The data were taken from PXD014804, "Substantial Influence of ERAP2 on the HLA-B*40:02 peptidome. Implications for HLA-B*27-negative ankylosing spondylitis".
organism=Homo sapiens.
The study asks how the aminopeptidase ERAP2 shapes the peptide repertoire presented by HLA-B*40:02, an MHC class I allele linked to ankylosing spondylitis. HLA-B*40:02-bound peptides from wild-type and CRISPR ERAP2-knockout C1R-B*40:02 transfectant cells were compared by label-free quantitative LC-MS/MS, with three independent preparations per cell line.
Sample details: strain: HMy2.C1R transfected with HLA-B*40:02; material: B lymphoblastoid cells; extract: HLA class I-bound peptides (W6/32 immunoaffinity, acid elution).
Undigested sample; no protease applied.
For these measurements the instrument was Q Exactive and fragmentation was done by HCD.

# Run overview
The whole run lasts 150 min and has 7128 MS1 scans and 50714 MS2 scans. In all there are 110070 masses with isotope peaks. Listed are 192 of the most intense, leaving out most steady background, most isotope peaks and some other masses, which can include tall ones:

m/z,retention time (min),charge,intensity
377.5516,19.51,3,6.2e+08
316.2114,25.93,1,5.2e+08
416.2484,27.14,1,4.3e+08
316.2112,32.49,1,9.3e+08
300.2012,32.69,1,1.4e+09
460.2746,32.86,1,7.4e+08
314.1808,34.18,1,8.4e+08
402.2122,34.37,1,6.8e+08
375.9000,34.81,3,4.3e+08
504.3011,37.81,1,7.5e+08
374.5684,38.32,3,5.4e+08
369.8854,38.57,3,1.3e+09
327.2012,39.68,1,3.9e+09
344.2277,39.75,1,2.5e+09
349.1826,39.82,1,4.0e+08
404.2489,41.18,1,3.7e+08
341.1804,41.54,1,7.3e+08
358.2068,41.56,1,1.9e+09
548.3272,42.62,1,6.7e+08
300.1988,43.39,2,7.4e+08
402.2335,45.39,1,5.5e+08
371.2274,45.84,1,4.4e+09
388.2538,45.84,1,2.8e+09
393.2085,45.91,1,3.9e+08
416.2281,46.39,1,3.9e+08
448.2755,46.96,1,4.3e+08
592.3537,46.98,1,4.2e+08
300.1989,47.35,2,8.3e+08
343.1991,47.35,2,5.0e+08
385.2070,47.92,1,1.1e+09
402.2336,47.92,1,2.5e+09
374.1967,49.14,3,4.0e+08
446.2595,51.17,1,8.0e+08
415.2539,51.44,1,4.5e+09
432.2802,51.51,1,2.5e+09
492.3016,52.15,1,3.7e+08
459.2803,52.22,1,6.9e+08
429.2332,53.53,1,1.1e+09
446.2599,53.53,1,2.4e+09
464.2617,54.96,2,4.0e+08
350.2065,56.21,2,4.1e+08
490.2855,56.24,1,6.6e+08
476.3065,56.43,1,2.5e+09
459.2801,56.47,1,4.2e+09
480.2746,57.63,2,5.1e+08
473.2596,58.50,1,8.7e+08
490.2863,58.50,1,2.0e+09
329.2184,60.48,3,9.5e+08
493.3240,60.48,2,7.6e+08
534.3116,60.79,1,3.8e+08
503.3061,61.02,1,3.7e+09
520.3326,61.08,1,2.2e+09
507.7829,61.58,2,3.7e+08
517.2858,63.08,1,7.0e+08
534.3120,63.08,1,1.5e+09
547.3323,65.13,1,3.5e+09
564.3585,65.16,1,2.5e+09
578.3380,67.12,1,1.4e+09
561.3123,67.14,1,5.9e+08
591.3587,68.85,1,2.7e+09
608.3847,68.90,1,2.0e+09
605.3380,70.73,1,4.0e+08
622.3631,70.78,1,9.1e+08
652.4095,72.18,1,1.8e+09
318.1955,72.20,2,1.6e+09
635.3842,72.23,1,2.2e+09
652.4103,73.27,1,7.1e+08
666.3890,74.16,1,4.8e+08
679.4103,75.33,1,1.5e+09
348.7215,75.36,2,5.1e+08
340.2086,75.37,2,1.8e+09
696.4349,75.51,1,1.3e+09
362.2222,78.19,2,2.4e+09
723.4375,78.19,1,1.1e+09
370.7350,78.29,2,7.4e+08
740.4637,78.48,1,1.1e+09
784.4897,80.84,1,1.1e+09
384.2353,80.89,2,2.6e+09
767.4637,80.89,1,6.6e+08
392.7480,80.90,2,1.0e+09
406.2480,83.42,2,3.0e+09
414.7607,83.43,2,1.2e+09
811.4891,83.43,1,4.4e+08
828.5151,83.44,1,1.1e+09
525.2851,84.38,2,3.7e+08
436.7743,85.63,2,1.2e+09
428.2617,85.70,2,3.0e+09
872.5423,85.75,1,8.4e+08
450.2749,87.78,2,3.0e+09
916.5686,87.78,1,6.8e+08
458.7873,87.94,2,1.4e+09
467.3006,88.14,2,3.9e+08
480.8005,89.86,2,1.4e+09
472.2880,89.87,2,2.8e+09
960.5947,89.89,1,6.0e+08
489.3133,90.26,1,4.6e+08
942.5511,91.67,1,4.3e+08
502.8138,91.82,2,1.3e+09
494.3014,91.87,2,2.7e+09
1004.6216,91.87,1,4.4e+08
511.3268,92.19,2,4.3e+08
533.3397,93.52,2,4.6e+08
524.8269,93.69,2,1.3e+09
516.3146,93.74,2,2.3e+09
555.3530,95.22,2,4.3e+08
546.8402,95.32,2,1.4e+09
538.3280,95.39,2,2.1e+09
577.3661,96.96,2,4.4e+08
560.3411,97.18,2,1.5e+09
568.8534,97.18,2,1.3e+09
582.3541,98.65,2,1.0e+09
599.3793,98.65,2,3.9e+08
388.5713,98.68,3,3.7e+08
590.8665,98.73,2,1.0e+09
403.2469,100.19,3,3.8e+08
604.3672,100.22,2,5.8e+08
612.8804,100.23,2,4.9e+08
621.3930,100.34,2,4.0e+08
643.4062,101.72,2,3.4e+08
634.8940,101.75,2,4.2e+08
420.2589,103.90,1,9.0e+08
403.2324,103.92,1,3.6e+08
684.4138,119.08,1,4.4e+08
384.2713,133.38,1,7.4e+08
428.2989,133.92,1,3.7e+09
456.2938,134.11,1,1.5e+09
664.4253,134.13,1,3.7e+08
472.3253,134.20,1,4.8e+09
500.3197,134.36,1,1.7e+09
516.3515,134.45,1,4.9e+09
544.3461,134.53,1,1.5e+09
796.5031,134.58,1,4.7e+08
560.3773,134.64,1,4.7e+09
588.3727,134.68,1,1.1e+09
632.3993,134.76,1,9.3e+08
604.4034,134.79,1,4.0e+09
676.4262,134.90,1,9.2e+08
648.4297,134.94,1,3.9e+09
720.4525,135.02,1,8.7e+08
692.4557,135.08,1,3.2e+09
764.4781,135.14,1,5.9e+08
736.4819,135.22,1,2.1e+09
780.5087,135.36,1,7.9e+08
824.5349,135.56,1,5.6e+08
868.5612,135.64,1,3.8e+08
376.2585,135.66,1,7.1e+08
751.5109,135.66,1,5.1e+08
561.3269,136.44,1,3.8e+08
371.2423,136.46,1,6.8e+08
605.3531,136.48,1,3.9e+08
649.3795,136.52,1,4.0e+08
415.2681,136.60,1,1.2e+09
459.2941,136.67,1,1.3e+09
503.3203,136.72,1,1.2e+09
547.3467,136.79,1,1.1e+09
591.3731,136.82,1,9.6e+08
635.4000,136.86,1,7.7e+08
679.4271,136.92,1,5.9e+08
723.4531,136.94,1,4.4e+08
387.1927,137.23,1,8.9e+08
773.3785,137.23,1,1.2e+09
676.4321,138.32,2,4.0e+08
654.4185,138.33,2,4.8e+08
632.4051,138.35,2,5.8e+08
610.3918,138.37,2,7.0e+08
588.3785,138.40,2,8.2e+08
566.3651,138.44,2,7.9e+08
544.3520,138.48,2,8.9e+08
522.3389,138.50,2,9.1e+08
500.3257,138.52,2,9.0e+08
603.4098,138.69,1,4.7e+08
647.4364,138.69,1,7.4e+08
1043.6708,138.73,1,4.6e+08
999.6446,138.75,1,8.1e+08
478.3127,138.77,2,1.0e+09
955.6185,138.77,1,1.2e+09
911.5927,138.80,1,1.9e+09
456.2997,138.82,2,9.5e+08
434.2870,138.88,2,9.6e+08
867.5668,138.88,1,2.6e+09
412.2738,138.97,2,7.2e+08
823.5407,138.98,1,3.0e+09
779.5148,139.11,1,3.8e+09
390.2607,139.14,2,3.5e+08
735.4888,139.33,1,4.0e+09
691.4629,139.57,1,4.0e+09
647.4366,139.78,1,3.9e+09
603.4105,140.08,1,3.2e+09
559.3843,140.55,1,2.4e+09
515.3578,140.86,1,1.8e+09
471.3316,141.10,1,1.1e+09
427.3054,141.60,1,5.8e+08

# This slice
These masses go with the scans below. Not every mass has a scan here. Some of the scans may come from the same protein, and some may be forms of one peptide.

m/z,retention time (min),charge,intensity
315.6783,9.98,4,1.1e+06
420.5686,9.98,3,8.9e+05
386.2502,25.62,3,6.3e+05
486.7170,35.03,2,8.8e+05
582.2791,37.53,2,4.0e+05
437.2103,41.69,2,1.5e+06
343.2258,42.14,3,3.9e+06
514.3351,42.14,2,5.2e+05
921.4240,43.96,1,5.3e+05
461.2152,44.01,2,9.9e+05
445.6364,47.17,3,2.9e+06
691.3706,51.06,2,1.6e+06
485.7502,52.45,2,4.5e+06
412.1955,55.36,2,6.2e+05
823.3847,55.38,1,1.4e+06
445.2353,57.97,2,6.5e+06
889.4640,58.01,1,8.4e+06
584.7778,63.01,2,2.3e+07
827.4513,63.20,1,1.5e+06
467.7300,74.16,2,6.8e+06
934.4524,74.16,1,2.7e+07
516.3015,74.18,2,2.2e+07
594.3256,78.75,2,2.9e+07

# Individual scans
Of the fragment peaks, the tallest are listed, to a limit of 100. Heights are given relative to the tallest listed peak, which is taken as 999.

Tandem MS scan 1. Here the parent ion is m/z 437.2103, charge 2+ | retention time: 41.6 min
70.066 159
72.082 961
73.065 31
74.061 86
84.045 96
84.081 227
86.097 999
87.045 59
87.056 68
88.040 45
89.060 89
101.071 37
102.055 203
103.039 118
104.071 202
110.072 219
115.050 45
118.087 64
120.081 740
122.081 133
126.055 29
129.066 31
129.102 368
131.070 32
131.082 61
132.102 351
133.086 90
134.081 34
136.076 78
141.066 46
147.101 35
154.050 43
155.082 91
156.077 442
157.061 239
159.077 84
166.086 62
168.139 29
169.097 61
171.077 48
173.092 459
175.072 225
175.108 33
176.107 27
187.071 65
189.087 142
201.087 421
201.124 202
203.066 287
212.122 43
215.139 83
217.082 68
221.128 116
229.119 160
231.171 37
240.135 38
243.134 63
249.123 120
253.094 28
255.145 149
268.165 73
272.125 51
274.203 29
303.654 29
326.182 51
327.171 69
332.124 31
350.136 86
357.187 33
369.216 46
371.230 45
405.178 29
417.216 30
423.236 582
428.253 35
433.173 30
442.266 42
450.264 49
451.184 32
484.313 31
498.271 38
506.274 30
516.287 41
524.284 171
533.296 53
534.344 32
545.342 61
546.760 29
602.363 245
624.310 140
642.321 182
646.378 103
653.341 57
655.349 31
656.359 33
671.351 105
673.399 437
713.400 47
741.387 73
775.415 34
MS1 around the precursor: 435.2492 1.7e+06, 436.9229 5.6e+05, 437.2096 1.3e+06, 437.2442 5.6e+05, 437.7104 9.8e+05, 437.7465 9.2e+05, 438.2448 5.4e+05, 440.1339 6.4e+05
Candidate: SDFTPAVH (98%)
Peak annotations: 72.082 (imm(V)) | 120.081 (imm(F)) | 423.236 (y4+) | 156.077 (y1+) | 203.066 (b2+) | 175.072 (a2+) | 110.072 (imm(H)) | 524.284 (y5+) | 70.066 (imm(P)) | 255.145 (y2+) | 671.351 (y6+) | 350.136 (b3+) | 74.061 (imm(T)) | 268.165 (internal-PAV) | 327.171 (y6-H2O++) | 653.341 (y6-H2O+) | 326.182 (y3+) | 369.216 (internal-TPAV) | 88.040 (imm(D)) | 212.122 (y4++) | 451.184 (b4+) | 332.124 (b3-H2O+) | 506.274 (y5-H2O+) | 417.216 (internal-FTPA) | 433.173 (b4-H2O+)

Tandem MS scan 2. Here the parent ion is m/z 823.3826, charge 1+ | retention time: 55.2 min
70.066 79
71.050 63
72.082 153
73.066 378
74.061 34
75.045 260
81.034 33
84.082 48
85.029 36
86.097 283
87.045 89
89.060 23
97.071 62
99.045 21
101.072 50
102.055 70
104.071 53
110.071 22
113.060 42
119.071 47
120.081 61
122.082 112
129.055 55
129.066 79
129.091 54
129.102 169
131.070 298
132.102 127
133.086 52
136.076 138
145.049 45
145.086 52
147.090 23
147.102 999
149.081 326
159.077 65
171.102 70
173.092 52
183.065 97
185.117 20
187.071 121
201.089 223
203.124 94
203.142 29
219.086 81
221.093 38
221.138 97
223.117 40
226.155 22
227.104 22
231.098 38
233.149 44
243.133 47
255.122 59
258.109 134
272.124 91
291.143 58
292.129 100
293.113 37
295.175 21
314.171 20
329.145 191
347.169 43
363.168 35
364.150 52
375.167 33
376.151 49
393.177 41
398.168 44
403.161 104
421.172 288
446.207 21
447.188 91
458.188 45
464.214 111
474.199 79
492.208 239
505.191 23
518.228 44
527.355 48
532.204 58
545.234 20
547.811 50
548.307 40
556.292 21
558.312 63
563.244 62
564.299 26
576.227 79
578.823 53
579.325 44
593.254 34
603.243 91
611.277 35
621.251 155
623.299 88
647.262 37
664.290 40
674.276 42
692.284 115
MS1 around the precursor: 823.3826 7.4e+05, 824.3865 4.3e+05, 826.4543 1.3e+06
Candidate: AEYGAEAL (98%)
Peak annotations: 421.172 (b4+) | 86.097 (imm(L/I)) | 492.208 (b5+) | 201.089 (b2+) | 329.145 (internal-GAEA) | 621.251 (b6+) | 136.076 (imm(Y)) | 258.109 (internal-GAE) | 132.102 (y1+) | 692.284 (b7+) | 464.214 (a5+) | 403.161 (b4-H2O+) | 292.129 (internal-YGA) | 272.124 (internal-AEA) | 603.243 (b6-H2O+) | 623.299 (y6+) | 474.199 (b5-H2O+) | 102.055 (imm(E)) | 173.092 (a2+) | 364.150 (b3+) | 674.276 (b7-H2O+) | 393.177 (a4+) | 664.290 (a7+) | 593.254 (a6+) | 203.142 (y2+) | 314.171 (y3-H2O+)

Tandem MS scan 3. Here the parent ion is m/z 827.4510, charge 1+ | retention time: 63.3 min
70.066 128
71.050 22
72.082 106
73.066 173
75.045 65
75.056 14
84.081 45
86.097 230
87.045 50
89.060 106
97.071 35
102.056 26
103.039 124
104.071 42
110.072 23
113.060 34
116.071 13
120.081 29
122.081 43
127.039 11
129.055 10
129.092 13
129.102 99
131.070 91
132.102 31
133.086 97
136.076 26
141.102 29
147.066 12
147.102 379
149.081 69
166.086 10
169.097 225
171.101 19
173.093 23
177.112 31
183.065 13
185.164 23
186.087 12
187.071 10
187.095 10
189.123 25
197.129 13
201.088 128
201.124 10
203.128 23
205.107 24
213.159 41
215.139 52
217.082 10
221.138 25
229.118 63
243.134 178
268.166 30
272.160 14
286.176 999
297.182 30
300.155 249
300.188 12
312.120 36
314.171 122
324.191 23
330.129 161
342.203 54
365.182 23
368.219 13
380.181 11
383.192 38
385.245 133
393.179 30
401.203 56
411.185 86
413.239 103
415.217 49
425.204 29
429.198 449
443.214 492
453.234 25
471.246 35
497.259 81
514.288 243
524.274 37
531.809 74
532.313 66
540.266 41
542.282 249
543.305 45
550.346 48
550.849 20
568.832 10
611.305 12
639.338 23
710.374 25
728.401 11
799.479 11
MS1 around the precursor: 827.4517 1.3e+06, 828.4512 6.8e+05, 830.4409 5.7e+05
Candidate: IEAEVPAV (90%)
Peak annotations: 286.176 (y3+) | 443.214 (b4+) | 429.198 (internal-EAEV) | 542.282 (b5+) | 300.155 (internal-AEV) | 514.288 (y5+) | 86.097 (imm(L/I)) | 169.097 (internal-PA) | 243.134 (b2+) | 330.129 (internal-EAE) | 385.245 (y4+) | 70.066 (imm(P)) | 201.088 (internal-EA) | 314.171 (b3+) | 72.082 (imm(V)) | 229.118 (internal-EV) | 215.139 (a2+) | 415.217 (a4+) | 524.274 (b5-H2O+) | 312.120 (internal-EAE-H2O) | 268.166 (y3-H2O+) | 425.204 (b4-H2O+) | 141.102 (internal-PA-CO) | 102.056 (imm(E)) | 710.374 (b7+) | 189.123 (y2+) | 639.338 (b6+) | 173.093 (internal-EA-CO) | 197.129 (internal-VP) | 201.124 (internal-EV-CO)

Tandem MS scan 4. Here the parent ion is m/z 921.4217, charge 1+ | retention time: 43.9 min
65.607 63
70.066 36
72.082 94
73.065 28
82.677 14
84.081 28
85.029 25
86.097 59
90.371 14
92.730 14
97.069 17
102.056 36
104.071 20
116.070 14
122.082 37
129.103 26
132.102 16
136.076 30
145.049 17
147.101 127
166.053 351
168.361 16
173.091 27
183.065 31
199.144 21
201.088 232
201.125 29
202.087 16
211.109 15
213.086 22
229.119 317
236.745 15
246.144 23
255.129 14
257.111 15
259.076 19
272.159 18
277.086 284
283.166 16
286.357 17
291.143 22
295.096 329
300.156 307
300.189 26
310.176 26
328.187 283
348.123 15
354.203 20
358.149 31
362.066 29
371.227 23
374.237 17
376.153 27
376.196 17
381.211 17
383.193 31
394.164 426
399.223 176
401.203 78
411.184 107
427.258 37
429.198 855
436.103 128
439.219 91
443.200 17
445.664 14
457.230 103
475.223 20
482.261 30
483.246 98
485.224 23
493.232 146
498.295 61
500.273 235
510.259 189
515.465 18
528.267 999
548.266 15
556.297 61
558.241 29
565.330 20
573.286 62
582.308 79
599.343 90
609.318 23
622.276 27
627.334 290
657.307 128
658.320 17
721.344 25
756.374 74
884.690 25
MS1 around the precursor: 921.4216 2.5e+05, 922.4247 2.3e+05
Candidate: AEVEVVEM[+15.9949] (99%)
Peak annotations: 528.267 (b5+) | 429.198 (b4+) | 394.164 (y3+) | 166.053 (y1+) | 295.096 (y2+) | 229.119 (internal-EV) | 300.156 (b3+) | 627.334 (b6+) | 277.086 (y2-H2O+) | 328.187 (internal-VEV) | 500.273 (a5+) | 201.088 (b2+) | 510.259 (b5-H2O+) | 493.232 (y4+) | 411.184 (b4-H2O+) | 457.230 (internal-EVEV) | 72.082 (imm(V)) | 599.343 (a6+) | 401.203 (a4+) | 756.374 (b7+) | 427.258 (internal-VEVV) | 102.056 (imm(E)) | 201.125 (internal-EV-CO) | 173.091 (a2+) | 622.276 (y5+) | 376.153 (y3-H2O+) | 310.176 (internal-VEV-H2O) | 721.344 (y6+) | 609.318 (b6-H2O+) | 199.144 (internal-VV) | 475.223 (y4-H2O+) | 272.159 (a3+) | 211.109 (internal-EV-H2O)

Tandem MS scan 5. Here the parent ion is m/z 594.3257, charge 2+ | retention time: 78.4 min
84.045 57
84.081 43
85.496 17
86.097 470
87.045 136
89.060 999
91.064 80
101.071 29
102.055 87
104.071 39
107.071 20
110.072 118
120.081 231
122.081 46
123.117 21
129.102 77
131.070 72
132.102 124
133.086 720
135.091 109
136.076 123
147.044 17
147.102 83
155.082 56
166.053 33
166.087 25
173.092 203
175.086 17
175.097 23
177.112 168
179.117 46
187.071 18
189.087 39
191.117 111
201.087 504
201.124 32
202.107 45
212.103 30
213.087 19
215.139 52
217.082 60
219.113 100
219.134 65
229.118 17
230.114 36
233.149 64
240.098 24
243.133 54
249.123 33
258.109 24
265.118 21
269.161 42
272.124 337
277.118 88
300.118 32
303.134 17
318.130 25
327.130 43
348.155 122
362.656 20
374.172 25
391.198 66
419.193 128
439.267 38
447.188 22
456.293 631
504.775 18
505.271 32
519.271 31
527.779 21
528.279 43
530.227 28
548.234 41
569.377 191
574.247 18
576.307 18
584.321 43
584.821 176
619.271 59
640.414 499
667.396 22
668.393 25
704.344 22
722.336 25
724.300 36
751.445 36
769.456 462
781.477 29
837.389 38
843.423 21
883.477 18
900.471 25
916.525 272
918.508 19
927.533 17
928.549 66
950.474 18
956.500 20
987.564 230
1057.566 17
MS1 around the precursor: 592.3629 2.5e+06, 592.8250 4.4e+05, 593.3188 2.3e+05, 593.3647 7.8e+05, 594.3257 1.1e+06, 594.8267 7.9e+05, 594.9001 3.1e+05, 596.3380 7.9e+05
Candidate: AEAFEAIPRAL (99%)
Peak annotations: 456.293 (y4+) | 201.087 (b2+) | 640.414 (y6+) | 86.097 (imm(L/I)) | 769.456 (y7+) | 272.124 (b3+) | 916.525 (y8+) | 120.081 (imm(F)) | 987.564 (y9+) | 173.092 (a2+) | 569.377 (y5+) | 419.193 (b4+) | 132.102 (y1+) | 348.155 (internal-EAF) | 191.117 (internal-AF-CO) | 219.113 (internal-AF) | 277.118 (internal-FE) | 102.055 (imm(E)) | 391.198 (a4+) | 619.271 (b6+) | 84.045 (imm(E-H2O)) | 548.234 (b5+) | 439.267 (y4-NH3+) | 751.445 (y7-H2O+) | 249.123 (internal-FE-CO) | 530.227 (b5-H2O+)

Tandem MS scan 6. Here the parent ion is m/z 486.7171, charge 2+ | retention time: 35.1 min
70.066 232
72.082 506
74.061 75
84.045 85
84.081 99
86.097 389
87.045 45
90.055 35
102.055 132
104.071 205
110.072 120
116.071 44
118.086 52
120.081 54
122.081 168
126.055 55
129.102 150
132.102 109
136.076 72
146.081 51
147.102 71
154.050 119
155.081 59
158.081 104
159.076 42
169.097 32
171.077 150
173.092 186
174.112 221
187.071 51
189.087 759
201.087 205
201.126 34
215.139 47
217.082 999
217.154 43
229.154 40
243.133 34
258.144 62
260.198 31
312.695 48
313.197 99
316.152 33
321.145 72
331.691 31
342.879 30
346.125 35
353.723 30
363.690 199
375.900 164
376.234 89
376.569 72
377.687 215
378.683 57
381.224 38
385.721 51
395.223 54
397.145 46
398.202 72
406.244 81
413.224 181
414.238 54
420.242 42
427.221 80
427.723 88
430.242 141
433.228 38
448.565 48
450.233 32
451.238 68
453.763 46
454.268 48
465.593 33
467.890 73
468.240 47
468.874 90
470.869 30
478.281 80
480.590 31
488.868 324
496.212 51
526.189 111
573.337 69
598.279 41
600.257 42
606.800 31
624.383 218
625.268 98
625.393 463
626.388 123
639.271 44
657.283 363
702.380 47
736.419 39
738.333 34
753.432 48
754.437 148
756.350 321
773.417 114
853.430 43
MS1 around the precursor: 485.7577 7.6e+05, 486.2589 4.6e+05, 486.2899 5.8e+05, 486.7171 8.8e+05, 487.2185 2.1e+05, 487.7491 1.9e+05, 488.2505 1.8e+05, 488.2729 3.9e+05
Candidate: SEVGSDHEL (95%)
Peak annotations: 217.082 (b2+) | 189.087 (a2+) | 72.082 (imm(V)) | 86.097 (imm(L/I)) | 657.283 (y6+) | 756.350 (y7+) | 102.055 (imm(E)) | 110.072 (imm(H)) | 132.102 (y1+) | 84.045 (imm(E-H2O)) | 398.202 (y3+) | 378.683 (y7++) | 397.145 (internal-GSDH) | 639.271 (y6-H2O+) | 600.257 (y5+) | 738.333 (y7-H2O+) | 243.133 (y2-H2O+) | 316.152 (b3+)

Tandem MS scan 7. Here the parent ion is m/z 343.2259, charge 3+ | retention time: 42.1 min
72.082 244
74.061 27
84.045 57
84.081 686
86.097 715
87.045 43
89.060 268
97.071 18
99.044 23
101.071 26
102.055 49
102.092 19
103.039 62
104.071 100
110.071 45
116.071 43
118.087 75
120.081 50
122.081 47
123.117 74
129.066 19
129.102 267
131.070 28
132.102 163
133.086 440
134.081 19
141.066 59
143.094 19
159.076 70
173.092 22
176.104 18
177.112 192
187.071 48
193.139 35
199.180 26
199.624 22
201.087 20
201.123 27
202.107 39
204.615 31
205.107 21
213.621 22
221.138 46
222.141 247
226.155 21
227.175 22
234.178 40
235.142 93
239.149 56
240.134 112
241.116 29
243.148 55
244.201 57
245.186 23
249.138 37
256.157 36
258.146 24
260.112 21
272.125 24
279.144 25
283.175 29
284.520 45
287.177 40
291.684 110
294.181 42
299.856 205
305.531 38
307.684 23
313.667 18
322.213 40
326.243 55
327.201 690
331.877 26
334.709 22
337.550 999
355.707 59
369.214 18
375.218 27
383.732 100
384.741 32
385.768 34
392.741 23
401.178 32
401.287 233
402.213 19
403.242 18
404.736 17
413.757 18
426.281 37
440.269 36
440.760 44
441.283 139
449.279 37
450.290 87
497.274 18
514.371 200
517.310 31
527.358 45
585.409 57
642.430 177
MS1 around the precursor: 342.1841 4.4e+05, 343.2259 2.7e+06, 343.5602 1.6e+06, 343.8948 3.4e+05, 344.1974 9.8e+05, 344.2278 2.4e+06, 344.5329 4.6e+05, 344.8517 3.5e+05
Candidate: KEKGAIRLL (99%)
Peak annotations: 337.550 (p-NH3+++) | 86.097 (imm(L/I)) | 84.081 (imm(K-NH3)) | 401.287 (y3+) | 514.371 (y4+) | 642.430 (y6+) | 132.102 (y1+) | 441.283 (y8-H2O++) | 240.134 (b2-H2O+) | 383.732 (b7-NH3++) | 450.290 (y8++) | 84.045 (imm(E-H2O)) | 585.409 (y5+) | 102.055 (imm(E)) | 249.138 (b5-NH3++) | 385.768 (y7++) | 241.116 (b2-NH3+) | 258.146 (b2+) | 245.186 (y2+) | 213.621 (b4-NH3++) | 227.175 (y2-H2O+) | 369.214 (b3-NH3+) | 497.274 (b5-NH3+)

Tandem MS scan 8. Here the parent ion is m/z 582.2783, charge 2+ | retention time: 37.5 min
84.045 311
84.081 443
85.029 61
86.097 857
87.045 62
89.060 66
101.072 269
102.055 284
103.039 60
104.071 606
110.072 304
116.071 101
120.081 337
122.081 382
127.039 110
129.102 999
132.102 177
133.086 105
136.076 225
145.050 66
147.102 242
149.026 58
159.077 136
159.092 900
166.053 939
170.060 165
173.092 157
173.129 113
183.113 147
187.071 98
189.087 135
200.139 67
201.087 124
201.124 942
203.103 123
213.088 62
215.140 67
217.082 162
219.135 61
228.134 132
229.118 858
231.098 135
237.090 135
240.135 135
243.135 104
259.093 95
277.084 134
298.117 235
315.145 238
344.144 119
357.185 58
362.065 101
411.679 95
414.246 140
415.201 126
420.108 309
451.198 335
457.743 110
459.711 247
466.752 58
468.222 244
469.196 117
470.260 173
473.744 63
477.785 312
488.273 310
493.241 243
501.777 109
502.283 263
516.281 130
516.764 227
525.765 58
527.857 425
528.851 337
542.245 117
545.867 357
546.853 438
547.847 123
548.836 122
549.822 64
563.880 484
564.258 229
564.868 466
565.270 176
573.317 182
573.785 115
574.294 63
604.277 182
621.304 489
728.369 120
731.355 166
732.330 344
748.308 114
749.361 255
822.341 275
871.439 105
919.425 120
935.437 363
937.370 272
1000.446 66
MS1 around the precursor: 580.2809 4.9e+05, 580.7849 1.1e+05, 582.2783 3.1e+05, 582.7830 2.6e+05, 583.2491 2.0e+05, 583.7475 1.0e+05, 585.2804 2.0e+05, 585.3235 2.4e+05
Candidate: VEWQQKAQM[+15.9949] (99%)
Peak annotations: 201.124 (a2+) | 166.053 (y1+) | 159.092 (imm(W)) | 229.118 (b2+) | 621.304 (y5+) | 84.081 (imm(K-NH3)) | 935.437 (y7+) | 732.330 (y6-NH3+) | 84.045 (imm(E-H2O)) | 102.055 (imm(E)) | 101.072 (imm(Q)) | 749.361 (y6+) | 459.711 (y7-NH3++) | 468.222 (y7++) | 493.241 (y4+) | 604.277 (y5-NH3+) | 277.084 (y2-NH3+) | 415.201 (b3+) | 871.439 (y7-CH4SO+)

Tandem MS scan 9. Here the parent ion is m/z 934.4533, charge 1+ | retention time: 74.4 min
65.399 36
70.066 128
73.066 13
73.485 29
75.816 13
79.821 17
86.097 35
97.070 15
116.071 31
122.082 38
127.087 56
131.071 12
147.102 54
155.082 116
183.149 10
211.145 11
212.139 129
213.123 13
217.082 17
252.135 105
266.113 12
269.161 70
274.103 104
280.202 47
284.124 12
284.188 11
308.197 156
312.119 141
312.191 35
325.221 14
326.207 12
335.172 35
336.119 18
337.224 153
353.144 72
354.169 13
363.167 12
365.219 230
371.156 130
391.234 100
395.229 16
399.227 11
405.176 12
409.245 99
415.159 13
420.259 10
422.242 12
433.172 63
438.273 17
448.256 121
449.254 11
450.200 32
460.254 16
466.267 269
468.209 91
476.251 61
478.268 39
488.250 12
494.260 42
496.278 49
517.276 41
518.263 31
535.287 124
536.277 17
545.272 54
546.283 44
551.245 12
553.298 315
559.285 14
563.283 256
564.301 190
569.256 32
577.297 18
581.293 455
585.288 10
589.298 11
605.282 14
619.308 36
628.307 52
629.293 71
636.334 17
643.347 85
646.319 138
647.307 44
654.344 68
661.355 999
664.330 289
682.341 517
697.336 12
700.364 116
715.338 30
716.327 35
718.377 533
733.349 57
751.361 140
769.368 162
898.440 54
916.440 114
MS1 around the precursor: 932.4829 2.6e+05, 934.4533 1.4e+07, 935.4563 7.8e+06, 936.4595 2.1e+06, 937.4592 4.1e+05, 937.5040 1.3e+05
Candidate: SEGPPLTSF (99%)
Peak annotations: 661.355 (y6+) | 718.377 (y7+) | 682.341 (b7+) | 581.293 (b6+) | 553.298 (a6+) | 664.330 (b7-H2O+) | 563.283 (b6-H2O+) | 365.219 (internal-GPPL) | 564.301 (y5+) | 769.368 (b8+) | 308.197 (internal-PPL) | 751.361 (b8-H2O+) | 371.156 (b4+) | 70.066 (imm(P)) | 155.082 (internal-GP) | 700.364 (y7-H2O+) | 916.440 (p-H2O+) | 252.135 (internal-GPP) | 274.103 (b3+) | 409.245 (internal-PPLT) | 468.209 (b5+) | 643.347 (y6-H2O+) | 353.144 (b4-H2O+) | 654.344 (a7+) | 127.087 (internal-GP-CO) | 496.278 (internal-PPLTS) | 86.097 (imm(L/I)) | 312.191 (internal-PLT) | 450.200 (b5-H2O+) | 217.082 (b2+) | 354.169 (y3+) | 284.124 (internal-EGP) | 266.113 (internal-EGP-H2O) | 211.145 (internal-PL) | 183.149 (internal-PL-CO)

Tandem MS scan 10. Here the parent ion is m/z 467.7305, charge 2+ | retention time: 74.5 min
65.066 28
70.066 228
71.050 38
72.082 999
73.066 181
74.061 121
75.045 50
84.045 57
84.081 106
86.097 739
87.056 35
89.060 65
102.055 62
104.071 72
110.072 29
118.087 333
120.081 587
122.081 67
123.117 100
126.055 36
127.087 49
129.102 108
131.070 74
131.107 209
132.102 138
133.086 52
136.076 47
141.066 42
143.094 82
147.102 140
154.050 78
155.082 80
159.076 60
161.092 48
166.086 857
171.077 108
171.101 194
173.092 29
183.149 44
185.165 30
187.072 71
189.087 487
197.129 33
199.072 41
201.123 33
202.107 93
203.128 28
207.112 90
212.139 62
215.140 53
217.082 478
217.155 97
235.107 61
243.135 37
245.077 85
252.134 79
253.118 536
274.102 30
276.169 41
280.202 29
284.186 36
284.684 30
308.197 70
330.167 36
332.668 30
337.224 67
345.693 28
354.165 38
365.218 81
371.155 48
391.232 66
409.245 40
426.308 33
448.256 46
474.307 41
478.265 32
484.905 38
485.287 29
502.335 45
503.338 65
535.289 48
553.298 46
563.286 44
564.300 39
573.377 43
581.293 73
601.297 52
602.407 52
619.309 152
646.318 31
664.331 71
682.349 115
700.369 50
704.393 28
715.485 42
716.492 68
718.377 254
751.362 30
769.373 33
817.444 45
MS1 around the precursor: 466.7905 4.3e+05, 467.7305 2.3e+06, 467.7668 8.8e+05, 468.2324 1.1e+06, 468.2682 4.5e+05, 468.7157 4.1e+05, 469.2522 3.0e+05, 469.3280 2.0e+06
Same neutral mass as scan 9, at another charge and at about the same time. Recurring here: scan 9's b2+, b3+, b4+, b6+, b8+, y3+, y5+ and y7+.
Candidate: SEGPPLTSF (99%)
Peak annotations: 166.086 (y1+) | 86.097 (imm(L/I)) | 120.081 (imm(F)) | 253.118 (y2+) | 189.087 (a2+) | 217.082 (b2+) | 718.377 (y7+) | 70.066 (imm(P)) | 74.061 (imm(T)) | 365.218 (internal-GPPL) | 155.082 (internal-GP) | 252.134 (internal-GPP) | 581.293 (b6+) | 664.331 (b7-H2O+) | 187.072 (internal-EG) | 308.197 (internal-PPL) | 102.055 (imm(E)) | 235.107 (y2-H2O+) | 159.076 (internal-EG-CO) | 84.045 (imm(E-H2O)) | 215.140 (internal-LT) | 700.369 (y7-H2O+) | 127.087 (internal-GP-CO) | 371.155 (b4+) | 553.298 (a6+) | 563.286 (b6-H2O+) | 199.072 (b2-H2O+) | 409.245 (internal-PPLT) | 564.300 (y5+) | 354.165 (y3+) | 769.373 (b8+) | 197.129 (internal-LT-H2O) | 274.102 (b3+) | 751.362 (b8-H2O+)

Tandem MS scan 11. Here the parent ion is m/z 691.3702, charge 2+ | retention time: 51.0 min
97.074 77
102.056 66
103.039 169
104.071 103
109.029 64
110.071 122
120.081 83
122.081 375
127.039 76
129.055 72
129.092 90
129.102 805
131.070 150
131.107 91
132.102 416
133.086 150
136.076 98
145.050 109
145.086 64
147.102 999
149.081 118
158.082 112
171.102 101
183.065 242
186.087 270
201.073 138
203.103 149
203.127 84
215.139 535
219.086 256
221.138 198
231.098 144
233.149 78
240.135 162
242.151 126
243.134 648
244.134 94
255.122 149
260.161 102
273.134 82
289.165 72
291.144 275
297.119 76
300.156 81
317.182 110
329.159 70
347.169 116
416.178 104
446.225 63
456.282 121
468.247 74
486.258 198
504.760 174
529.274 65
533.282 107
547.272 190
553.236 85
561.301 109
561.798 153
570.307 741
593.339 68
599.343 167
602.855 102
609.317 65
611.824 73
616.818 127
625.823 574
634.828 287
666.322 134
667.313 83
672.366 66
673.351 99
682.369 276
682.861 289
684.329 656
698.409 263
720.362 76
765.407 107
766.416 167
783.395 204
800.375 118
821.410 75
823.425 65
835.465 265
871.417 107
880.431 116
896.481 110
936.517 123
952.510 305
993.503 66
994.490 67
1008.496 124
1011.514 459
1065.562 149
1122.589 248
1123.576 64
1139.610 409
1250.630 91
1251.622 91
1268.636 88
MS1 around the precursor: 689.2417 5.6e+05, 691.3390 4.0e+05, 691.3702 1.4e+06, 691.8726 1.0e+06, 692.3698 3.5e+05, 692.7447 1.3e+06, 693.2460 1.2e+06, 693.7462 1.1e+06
Candidate: IEKDLVHTEGQL (99%)
Peak annotations: 570.307 (y10++) | 684.329 (y6+) | 243.134 (b2+) | 625.823 (b11++) | 215.139 (a2+) | 1011.514 (y9+) | 132.102 (y1+) | 1139.610 (y10+) | 682.861 (p-NH3++) | 634.828 (y11++) | 682.369 (p-H2O++) | 186.087 (internal-GQ) | 835.465 (b7+) | 698.409 (b6+) | 1122.589 (b10+) | 783.395 (y7+) | 486.258 (b4+) | 547.272 (y5+) | 599.343 (b5+) | 561.798 (b10++) | 1065.562 (b9+) | 203.103 (internal-TE-CO) | 231.098 (internal-TE) | 666.322 (y6-H2O+) | 616.818 (b11-H2O++) | 242.151 (y2-H2O+) | 936.517 (b8+) | 110.071 (imm(H)) | 456.282 (internal-KDLV) | 896.481 (y8+) | 317.182 (y3+) | 561.301 (y10-H2O++) | 533.282 (b9++) | 416.178 (internal-TEGQ) | 260.161 (y2+) | 1251.622 (y11-NH3+) | 1250.630 (b11+) | 1268.636 (y11+) | 667.313 (y6-NH3+) | 300.156 (y3-NH3+) | 468.247 (b4-H2O+) | 994.490 (y9-NH3+) | 102.056 (imm(E)) | 993.503 (y9-H2O+) | 446.225 (y4+)

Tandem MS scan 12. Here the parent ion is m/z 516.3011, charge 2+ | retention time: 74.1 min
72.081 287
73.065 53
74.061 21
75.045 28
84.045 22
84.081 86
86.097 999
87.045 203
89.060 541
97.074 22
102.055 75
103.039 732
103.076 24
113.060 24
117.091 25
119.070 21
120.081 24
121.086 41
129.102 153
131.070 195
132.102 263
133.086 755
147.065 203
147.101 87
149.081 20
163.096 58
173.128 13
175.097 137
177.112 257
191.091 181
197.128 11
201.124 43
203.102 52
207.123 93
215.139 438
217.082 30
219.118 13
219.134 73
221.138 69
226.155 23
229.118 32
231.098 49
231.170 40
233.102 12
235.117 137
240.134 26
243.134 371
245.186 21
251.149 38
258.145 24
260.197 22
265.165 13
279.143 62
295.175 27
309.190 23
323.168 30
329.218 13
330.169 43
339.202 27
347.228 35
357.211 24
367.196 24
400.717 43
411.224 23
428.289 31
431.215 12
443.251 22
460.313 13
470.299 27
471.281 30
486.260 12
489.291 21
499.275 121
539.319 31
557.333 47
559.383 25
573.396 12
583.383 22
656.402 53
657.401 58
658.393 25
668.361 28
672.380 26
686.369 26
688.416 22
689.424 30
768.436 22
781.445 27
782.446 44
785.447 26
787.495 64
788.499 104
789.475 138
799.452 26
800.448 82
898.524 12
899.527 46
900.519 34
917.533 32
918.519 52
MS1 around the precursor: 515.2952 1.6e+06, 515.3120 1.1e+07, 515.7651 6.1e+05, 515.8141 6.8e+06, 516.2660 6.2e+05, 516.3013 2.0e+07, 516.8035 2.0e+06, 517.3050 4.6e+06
Candidate: LELTDLKSI (85%)
Peak annotations: 86.097 (imm(L/I)) | 215.139 (a2+) | 243.134 (b2+) | 132.102 (y1+) | 789.475 (y7+) | 84.081 (imm(K-NH3)) | 102.055 (imm(E)) | 219.134 (y2+) | 918.519 (y8+) | 557.333 (y5-H2O+) | 201.124 (y2-H2O+) | 330.169 (internal-LTD) | 347.228 (y3+) | 900.519 (b8+) | 357.211 (internal-DLK) | 84.045 (imm(E-H2O)) | 443.251 (internal-LTDL) | 74.061 (imm(T)) | 329.218 (y3-H2O+) | 460.313 (y4+)

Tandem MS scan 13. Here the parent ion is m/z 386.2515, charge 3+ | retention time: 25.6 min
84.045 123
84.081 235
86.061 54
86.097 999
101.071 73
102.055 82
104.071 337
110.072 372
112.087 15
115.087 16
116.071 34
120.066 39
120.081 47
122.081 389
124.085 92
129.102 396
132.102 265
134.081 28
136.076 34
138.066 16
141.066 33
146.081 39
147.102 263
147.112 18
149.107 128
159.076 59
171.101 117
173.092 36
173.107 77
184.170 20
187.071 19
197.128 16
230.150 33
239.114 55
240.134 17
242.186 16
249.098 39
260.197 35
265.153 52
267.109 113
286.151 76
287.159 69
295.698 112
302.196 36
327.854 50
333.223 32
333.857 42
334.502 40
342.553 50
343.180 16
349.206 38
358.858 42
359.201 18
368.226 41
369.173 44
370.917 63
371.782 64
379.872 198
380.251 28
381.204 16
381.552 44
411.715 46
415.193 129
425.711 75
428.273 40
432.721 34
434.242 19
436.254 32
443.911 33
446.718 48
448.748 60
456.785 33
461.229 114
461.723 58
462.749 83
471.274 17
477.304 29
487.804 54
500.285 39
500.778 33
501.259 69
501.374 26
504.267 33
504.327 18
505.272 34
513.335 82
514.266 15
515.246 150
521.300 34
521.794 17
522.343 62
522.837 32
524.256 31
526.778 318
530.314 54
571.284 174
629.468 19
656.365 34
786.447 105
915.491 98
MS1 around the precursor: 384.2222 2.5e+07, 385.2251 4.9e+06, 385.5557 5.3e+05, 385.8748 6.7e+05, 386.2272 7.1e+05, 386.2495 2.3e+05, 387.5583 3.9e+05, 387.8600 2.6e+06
Candidate: REEIKKKIL (99%)
Peak annotations: 86.097 (imm(L/I)) | 132.102 (y1+) | 84.081 (imm(K-NH3)) | 415.193 (b3+) | 84.045 (imm(E-H2O)) | 102.055 (imm(E)) | 513.335 (b8++) | 286.151 (b2+) | 371.782 (y6++) | 656.365 (b5+) | 456.785 (b7++) | 380.251 (p-H2O+++) | 501.374 (y4+) | 629.468 (y5+) | 504.327 (b8-H2O++) | 112.087 (imm(R-NH3))

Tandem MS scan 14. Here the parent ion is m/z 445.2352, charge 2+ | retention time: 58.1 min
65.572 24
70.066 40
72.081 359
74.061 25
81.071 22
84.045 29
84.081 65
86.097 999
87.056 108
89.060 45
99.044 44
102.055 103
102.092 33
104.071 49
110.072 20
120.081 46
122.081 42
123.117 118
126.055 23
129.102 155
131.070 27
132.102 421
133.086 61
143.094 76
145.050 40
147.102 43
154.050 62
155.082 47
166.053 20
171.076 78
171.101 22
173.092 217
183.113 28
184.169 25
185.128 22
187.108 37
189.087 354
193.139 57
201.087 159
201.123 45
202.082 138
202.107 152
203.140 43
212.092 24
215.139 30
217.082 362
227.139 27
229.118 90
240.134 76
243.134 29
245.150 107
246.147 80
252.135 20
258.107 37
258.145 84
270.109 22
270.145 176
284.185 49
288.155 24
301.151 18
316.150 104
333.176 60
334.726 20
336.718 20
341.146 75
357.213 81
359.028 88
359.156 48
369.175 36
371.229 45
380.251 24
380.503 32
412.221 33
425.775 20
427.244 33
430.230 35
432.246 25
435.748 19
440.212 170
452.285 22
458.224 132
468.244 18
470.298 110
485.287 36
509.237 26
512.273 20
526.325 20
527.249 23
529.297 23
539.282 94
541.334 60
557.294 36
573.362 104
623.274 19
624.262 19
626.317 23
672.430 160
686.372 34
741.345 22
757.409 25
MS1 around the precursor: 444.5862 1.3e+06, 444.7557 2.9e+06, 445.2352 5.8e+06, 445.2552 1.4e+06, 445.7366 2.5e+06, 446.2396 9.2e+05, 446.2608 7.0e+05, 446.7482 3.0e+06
Candidate: AEGTVVSNL (99%)
Peak annotations: 86.097 (imm(L/I)) | 132.102 (y1+) | 72.081 (imm(V)) | 173.092 (a2+) | 440.212 (b5-H2O+) | 201.087 (b2+) | 202.082 (internal-SN) | 458.224 (b5+) | 87.056 (imm(N)) | 316.150 (y3-NH3+) | 102.055 (imm(E)) | 539.282 (b6-H2O+) | 229.118 (y2-NH3+) | 258.145 (internal-GTV) | 357.213 (internal-GTVV) | 246.147 (y2+) | 240.134 (internal-GTV-H2O) | 341.146 (b4-H2O+) | 333.176 (y3+) | 359.156 (b4+) | 201.123 (internal-TV) | 258.107 (b3+) | 187.108 (internal-VS) | 557.294 (b6+) | 430.230 (a5+) | 84.045 (imm(E-H2O)) | 183.113 (internal-TV-H2O) | 432.246 (y4+) | 74.061 (imm(T)) | 529.297 (a6+) | 626.317 (b7-H2O+) | 741.345 (b8-NH3+) | 301.151 (internal-VSN)

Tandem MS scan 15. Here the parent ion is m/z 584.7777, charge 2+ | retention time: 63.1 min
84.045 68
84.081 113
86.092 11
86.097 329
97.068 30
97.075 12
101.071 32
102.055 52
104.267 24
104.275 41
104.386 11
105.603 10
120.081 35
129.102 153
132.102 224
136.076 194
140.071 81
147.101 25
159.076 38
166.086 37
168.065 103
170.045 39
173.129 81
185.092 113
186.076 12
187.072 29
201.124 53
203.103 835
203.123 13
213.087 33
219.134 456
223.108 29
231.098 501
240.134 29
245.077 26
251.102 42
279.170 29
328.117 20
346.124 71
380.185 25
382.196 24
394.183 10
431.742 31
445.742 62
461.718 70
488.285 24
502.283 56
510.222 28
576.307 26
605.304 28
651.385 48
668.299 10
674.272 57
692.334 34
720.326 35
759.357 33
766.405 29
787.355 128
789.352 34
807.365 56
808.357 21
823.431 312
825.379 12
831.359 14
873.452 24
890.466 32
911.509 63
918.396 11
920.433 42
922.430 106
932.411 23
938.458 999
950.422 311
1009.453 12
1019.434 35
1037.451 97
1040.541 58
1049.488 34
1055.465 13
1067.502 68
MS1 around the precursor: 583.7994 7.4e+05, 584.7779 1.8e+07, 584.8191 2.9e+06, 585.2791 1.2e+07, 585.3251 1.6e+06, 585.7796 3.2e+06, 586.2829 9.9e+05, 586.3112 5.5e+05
Candidate: TEDGDRLYSL (99%)
Peak annotations: 938.458 (y8+) | 203.103 (a2+) | 231.098 (b2+) | 219.134 (y2+) | 86.097 (imm(L/I)) | 823.431 (y7+) | 950.422 (b8+) | 132.102 (y1+) | 136.076 (imm(Y)) | 787.355 (b7+) | 922.430 (a8+) | 1037.451 (b9+) | 346.124 (b3+) | 1067.502 (y9+) | 84.045 (imm(E-H2O)) | 674.272 (b6+) | 201.124 (y2-H2O+) | 102.055 (imm(E)) | 651.385 (y5+) | 251.102 (internal-YS) | 1019.434 (b9-H2O+) | 1049.488 (y9-H2O+) | 213.087 (b2-H2O+) | 766.405 (y6+) | 223.108 (internal-YS-CO) | 510.222 (b9-H2O++) | 245.077 (internal-ED) | 382.196 (y3+) | 932.411 (b8-H2O+) | 328.117 (b3-H2O+) | 1009.453 (a9+) | 394.183 (b7++)

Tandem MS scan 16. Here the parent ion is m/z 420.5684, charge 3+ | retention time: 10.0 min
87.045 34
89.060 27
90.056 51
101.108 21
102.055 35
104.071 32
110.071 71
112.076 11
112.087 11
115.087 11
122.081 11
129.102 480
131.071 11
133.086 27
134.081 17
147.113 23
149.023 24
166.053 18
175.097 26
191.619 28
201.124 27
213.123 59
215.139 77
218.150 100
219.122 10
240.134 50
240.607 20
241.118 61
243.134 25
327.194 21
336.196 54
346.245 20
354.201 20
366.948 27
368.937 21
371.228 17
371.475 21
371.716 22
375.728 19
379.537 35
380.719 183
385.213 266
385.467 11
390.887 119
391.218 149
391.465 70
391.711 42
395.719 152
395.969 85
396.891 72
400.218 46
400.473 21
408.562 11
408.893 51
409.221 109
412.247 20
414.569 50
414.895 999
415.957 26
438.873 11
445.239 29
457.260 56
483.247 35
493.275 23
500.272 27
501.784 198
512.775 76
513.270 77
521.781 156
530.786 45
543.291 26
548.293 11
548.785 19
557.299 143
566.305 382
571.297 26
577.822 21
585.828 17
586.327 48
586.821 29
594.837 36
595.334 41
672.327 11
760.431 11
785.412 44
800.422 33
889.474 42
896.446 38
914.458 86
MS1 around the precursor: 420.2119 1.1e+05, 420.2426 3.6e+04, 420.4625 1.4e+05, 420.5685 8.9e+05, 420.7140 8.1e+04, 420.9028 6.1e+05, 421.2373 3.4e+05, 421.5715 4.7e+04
Candidate: KEIEEREKKA (99%)
Peak annotations: 414.895 (p-NH3+++) | 566.305 (y9++) | 501.784 (y8++) | 380.719 (y6++) | 521.781 (b8++) | 557.299 (y9-H2O++) | 218.150 (y2+) | 914.458 (b7+) | 513.270 (b8-NH3++) | 215.139 (internal-EI-CO) | 512.775 (b8-H2O++) | 241.118 (b2-NH3+) | 90.056 (y1+) | 240.134 (b2-H2O+) | 414.569 (p-H2O+++) | 785.412 (b6+) | 889.474 (y7+) | 896.446 (b7-H2O+) | 483.247 (b4-NH3+) | 102.055 (imm(E)) | 445.239 (y7++) | 201.124 (y2-NH3+) | 500.272 (b4+) | 543.291 (internal-EREK) | 243.134 (internal-EI) | 493.275 (y8-NH3++) | 371.716 (y6-H2O++) | 101.108 (a1+) | 346.245 (y3+) | 354.201 (b3-NH3+) | 371.228 (b3+) | 585.828 (b9++) | 112.087 (imm(R-NH3)) | 760.431 (y6+)

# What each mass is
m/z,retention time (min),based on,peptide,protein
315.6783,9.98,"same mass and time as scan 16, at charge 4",KEIEEREKKA,RANBP1
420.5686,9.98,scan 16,KEIEEREKKA,RANBP1
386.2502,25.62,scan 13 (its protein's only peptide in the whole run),REEIKKKIL,COX20 (rests on one peptide)
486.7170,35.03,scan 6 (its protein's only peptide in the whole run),SEVGSDHEL,CDK5R1 (rests on one peptide)
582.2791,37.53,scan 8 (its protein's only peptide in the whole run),VEWQQKAQM[+15.9949],MSN (rests on one peptide)
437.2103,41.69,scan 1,SDFTPAVH,"HBA of Bos taurus (or a close relative), a contaminant"
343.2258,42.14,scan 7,KEKGAIRLL,RANBP1
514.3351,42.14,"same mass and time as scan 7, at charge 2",KEKGAIRLL,RANBP1
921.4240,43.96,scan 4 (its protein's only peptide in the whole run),AEVEVVEM[+15.9949],SLC12A6 (or a close relative) (rests on one peptide)
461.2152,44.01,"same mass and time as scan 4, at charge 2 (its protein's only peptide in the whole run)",AEVEVVEM[+15.9949],SLC12A6 (or a close relative) (rests on one peptide)
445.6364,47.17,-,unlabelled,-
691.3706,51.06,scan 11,IEKDLVHTEGQL,IFT25
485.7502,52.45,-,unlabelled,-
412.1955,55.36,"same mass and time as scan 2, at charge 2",AEYGAEAL,"HBA of Bos taurus (or a close relative), a contaminant"
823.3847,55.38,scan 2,AEYGAEAL,"HBA of Bos taurus (or a close relative), a contaminant"
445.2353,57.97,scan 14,AEGTVVSNL,IFT25
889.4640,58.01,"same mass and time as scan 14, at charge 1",AEGTVVSNL,IFT25
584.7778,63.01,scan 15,TEDGDRLYSL,ZW10
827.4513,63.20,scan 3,IEAEVPAV,CCT8
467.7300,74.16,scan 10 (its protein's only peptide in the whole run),SEGPPLTSF,UBR5 (rests on one peptide)
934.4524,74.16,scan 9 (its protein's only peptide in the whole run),SEGPPLTSF,UBR5 (rests on one peptide)
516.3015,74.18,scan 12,LELTDLKSI,-
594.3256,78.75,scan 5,AEAFEAIPRAL,CCT8

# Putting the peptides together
- Scans 1 and 2: 2 peptides of Hemoglobin subunit alpha (HBA, P01966, Bos taurus), a common contaminant. These scans cover residues 23-30 and 116-123 of its 142 residues.
- Scans 3 and 5: 2 peptides of T-complex protein 1 subunit theta (CCT8, P50990). These scans cover residues 442-452 and 482-489 of its 548 residues.
- Scans 7 and 16: 2 peptides of Ran-specific GTPase-activating protein (RANBP1, P43487). These scans cover residues 81-89 and 160-169 of its 201 residues.
- Scans 11 and 14: 2 peptides of Intraflagellar transport protein 25 homolog (IFT25, Q9Y547). These scans cover residues 89-100 and 134-142 of its 144 residues.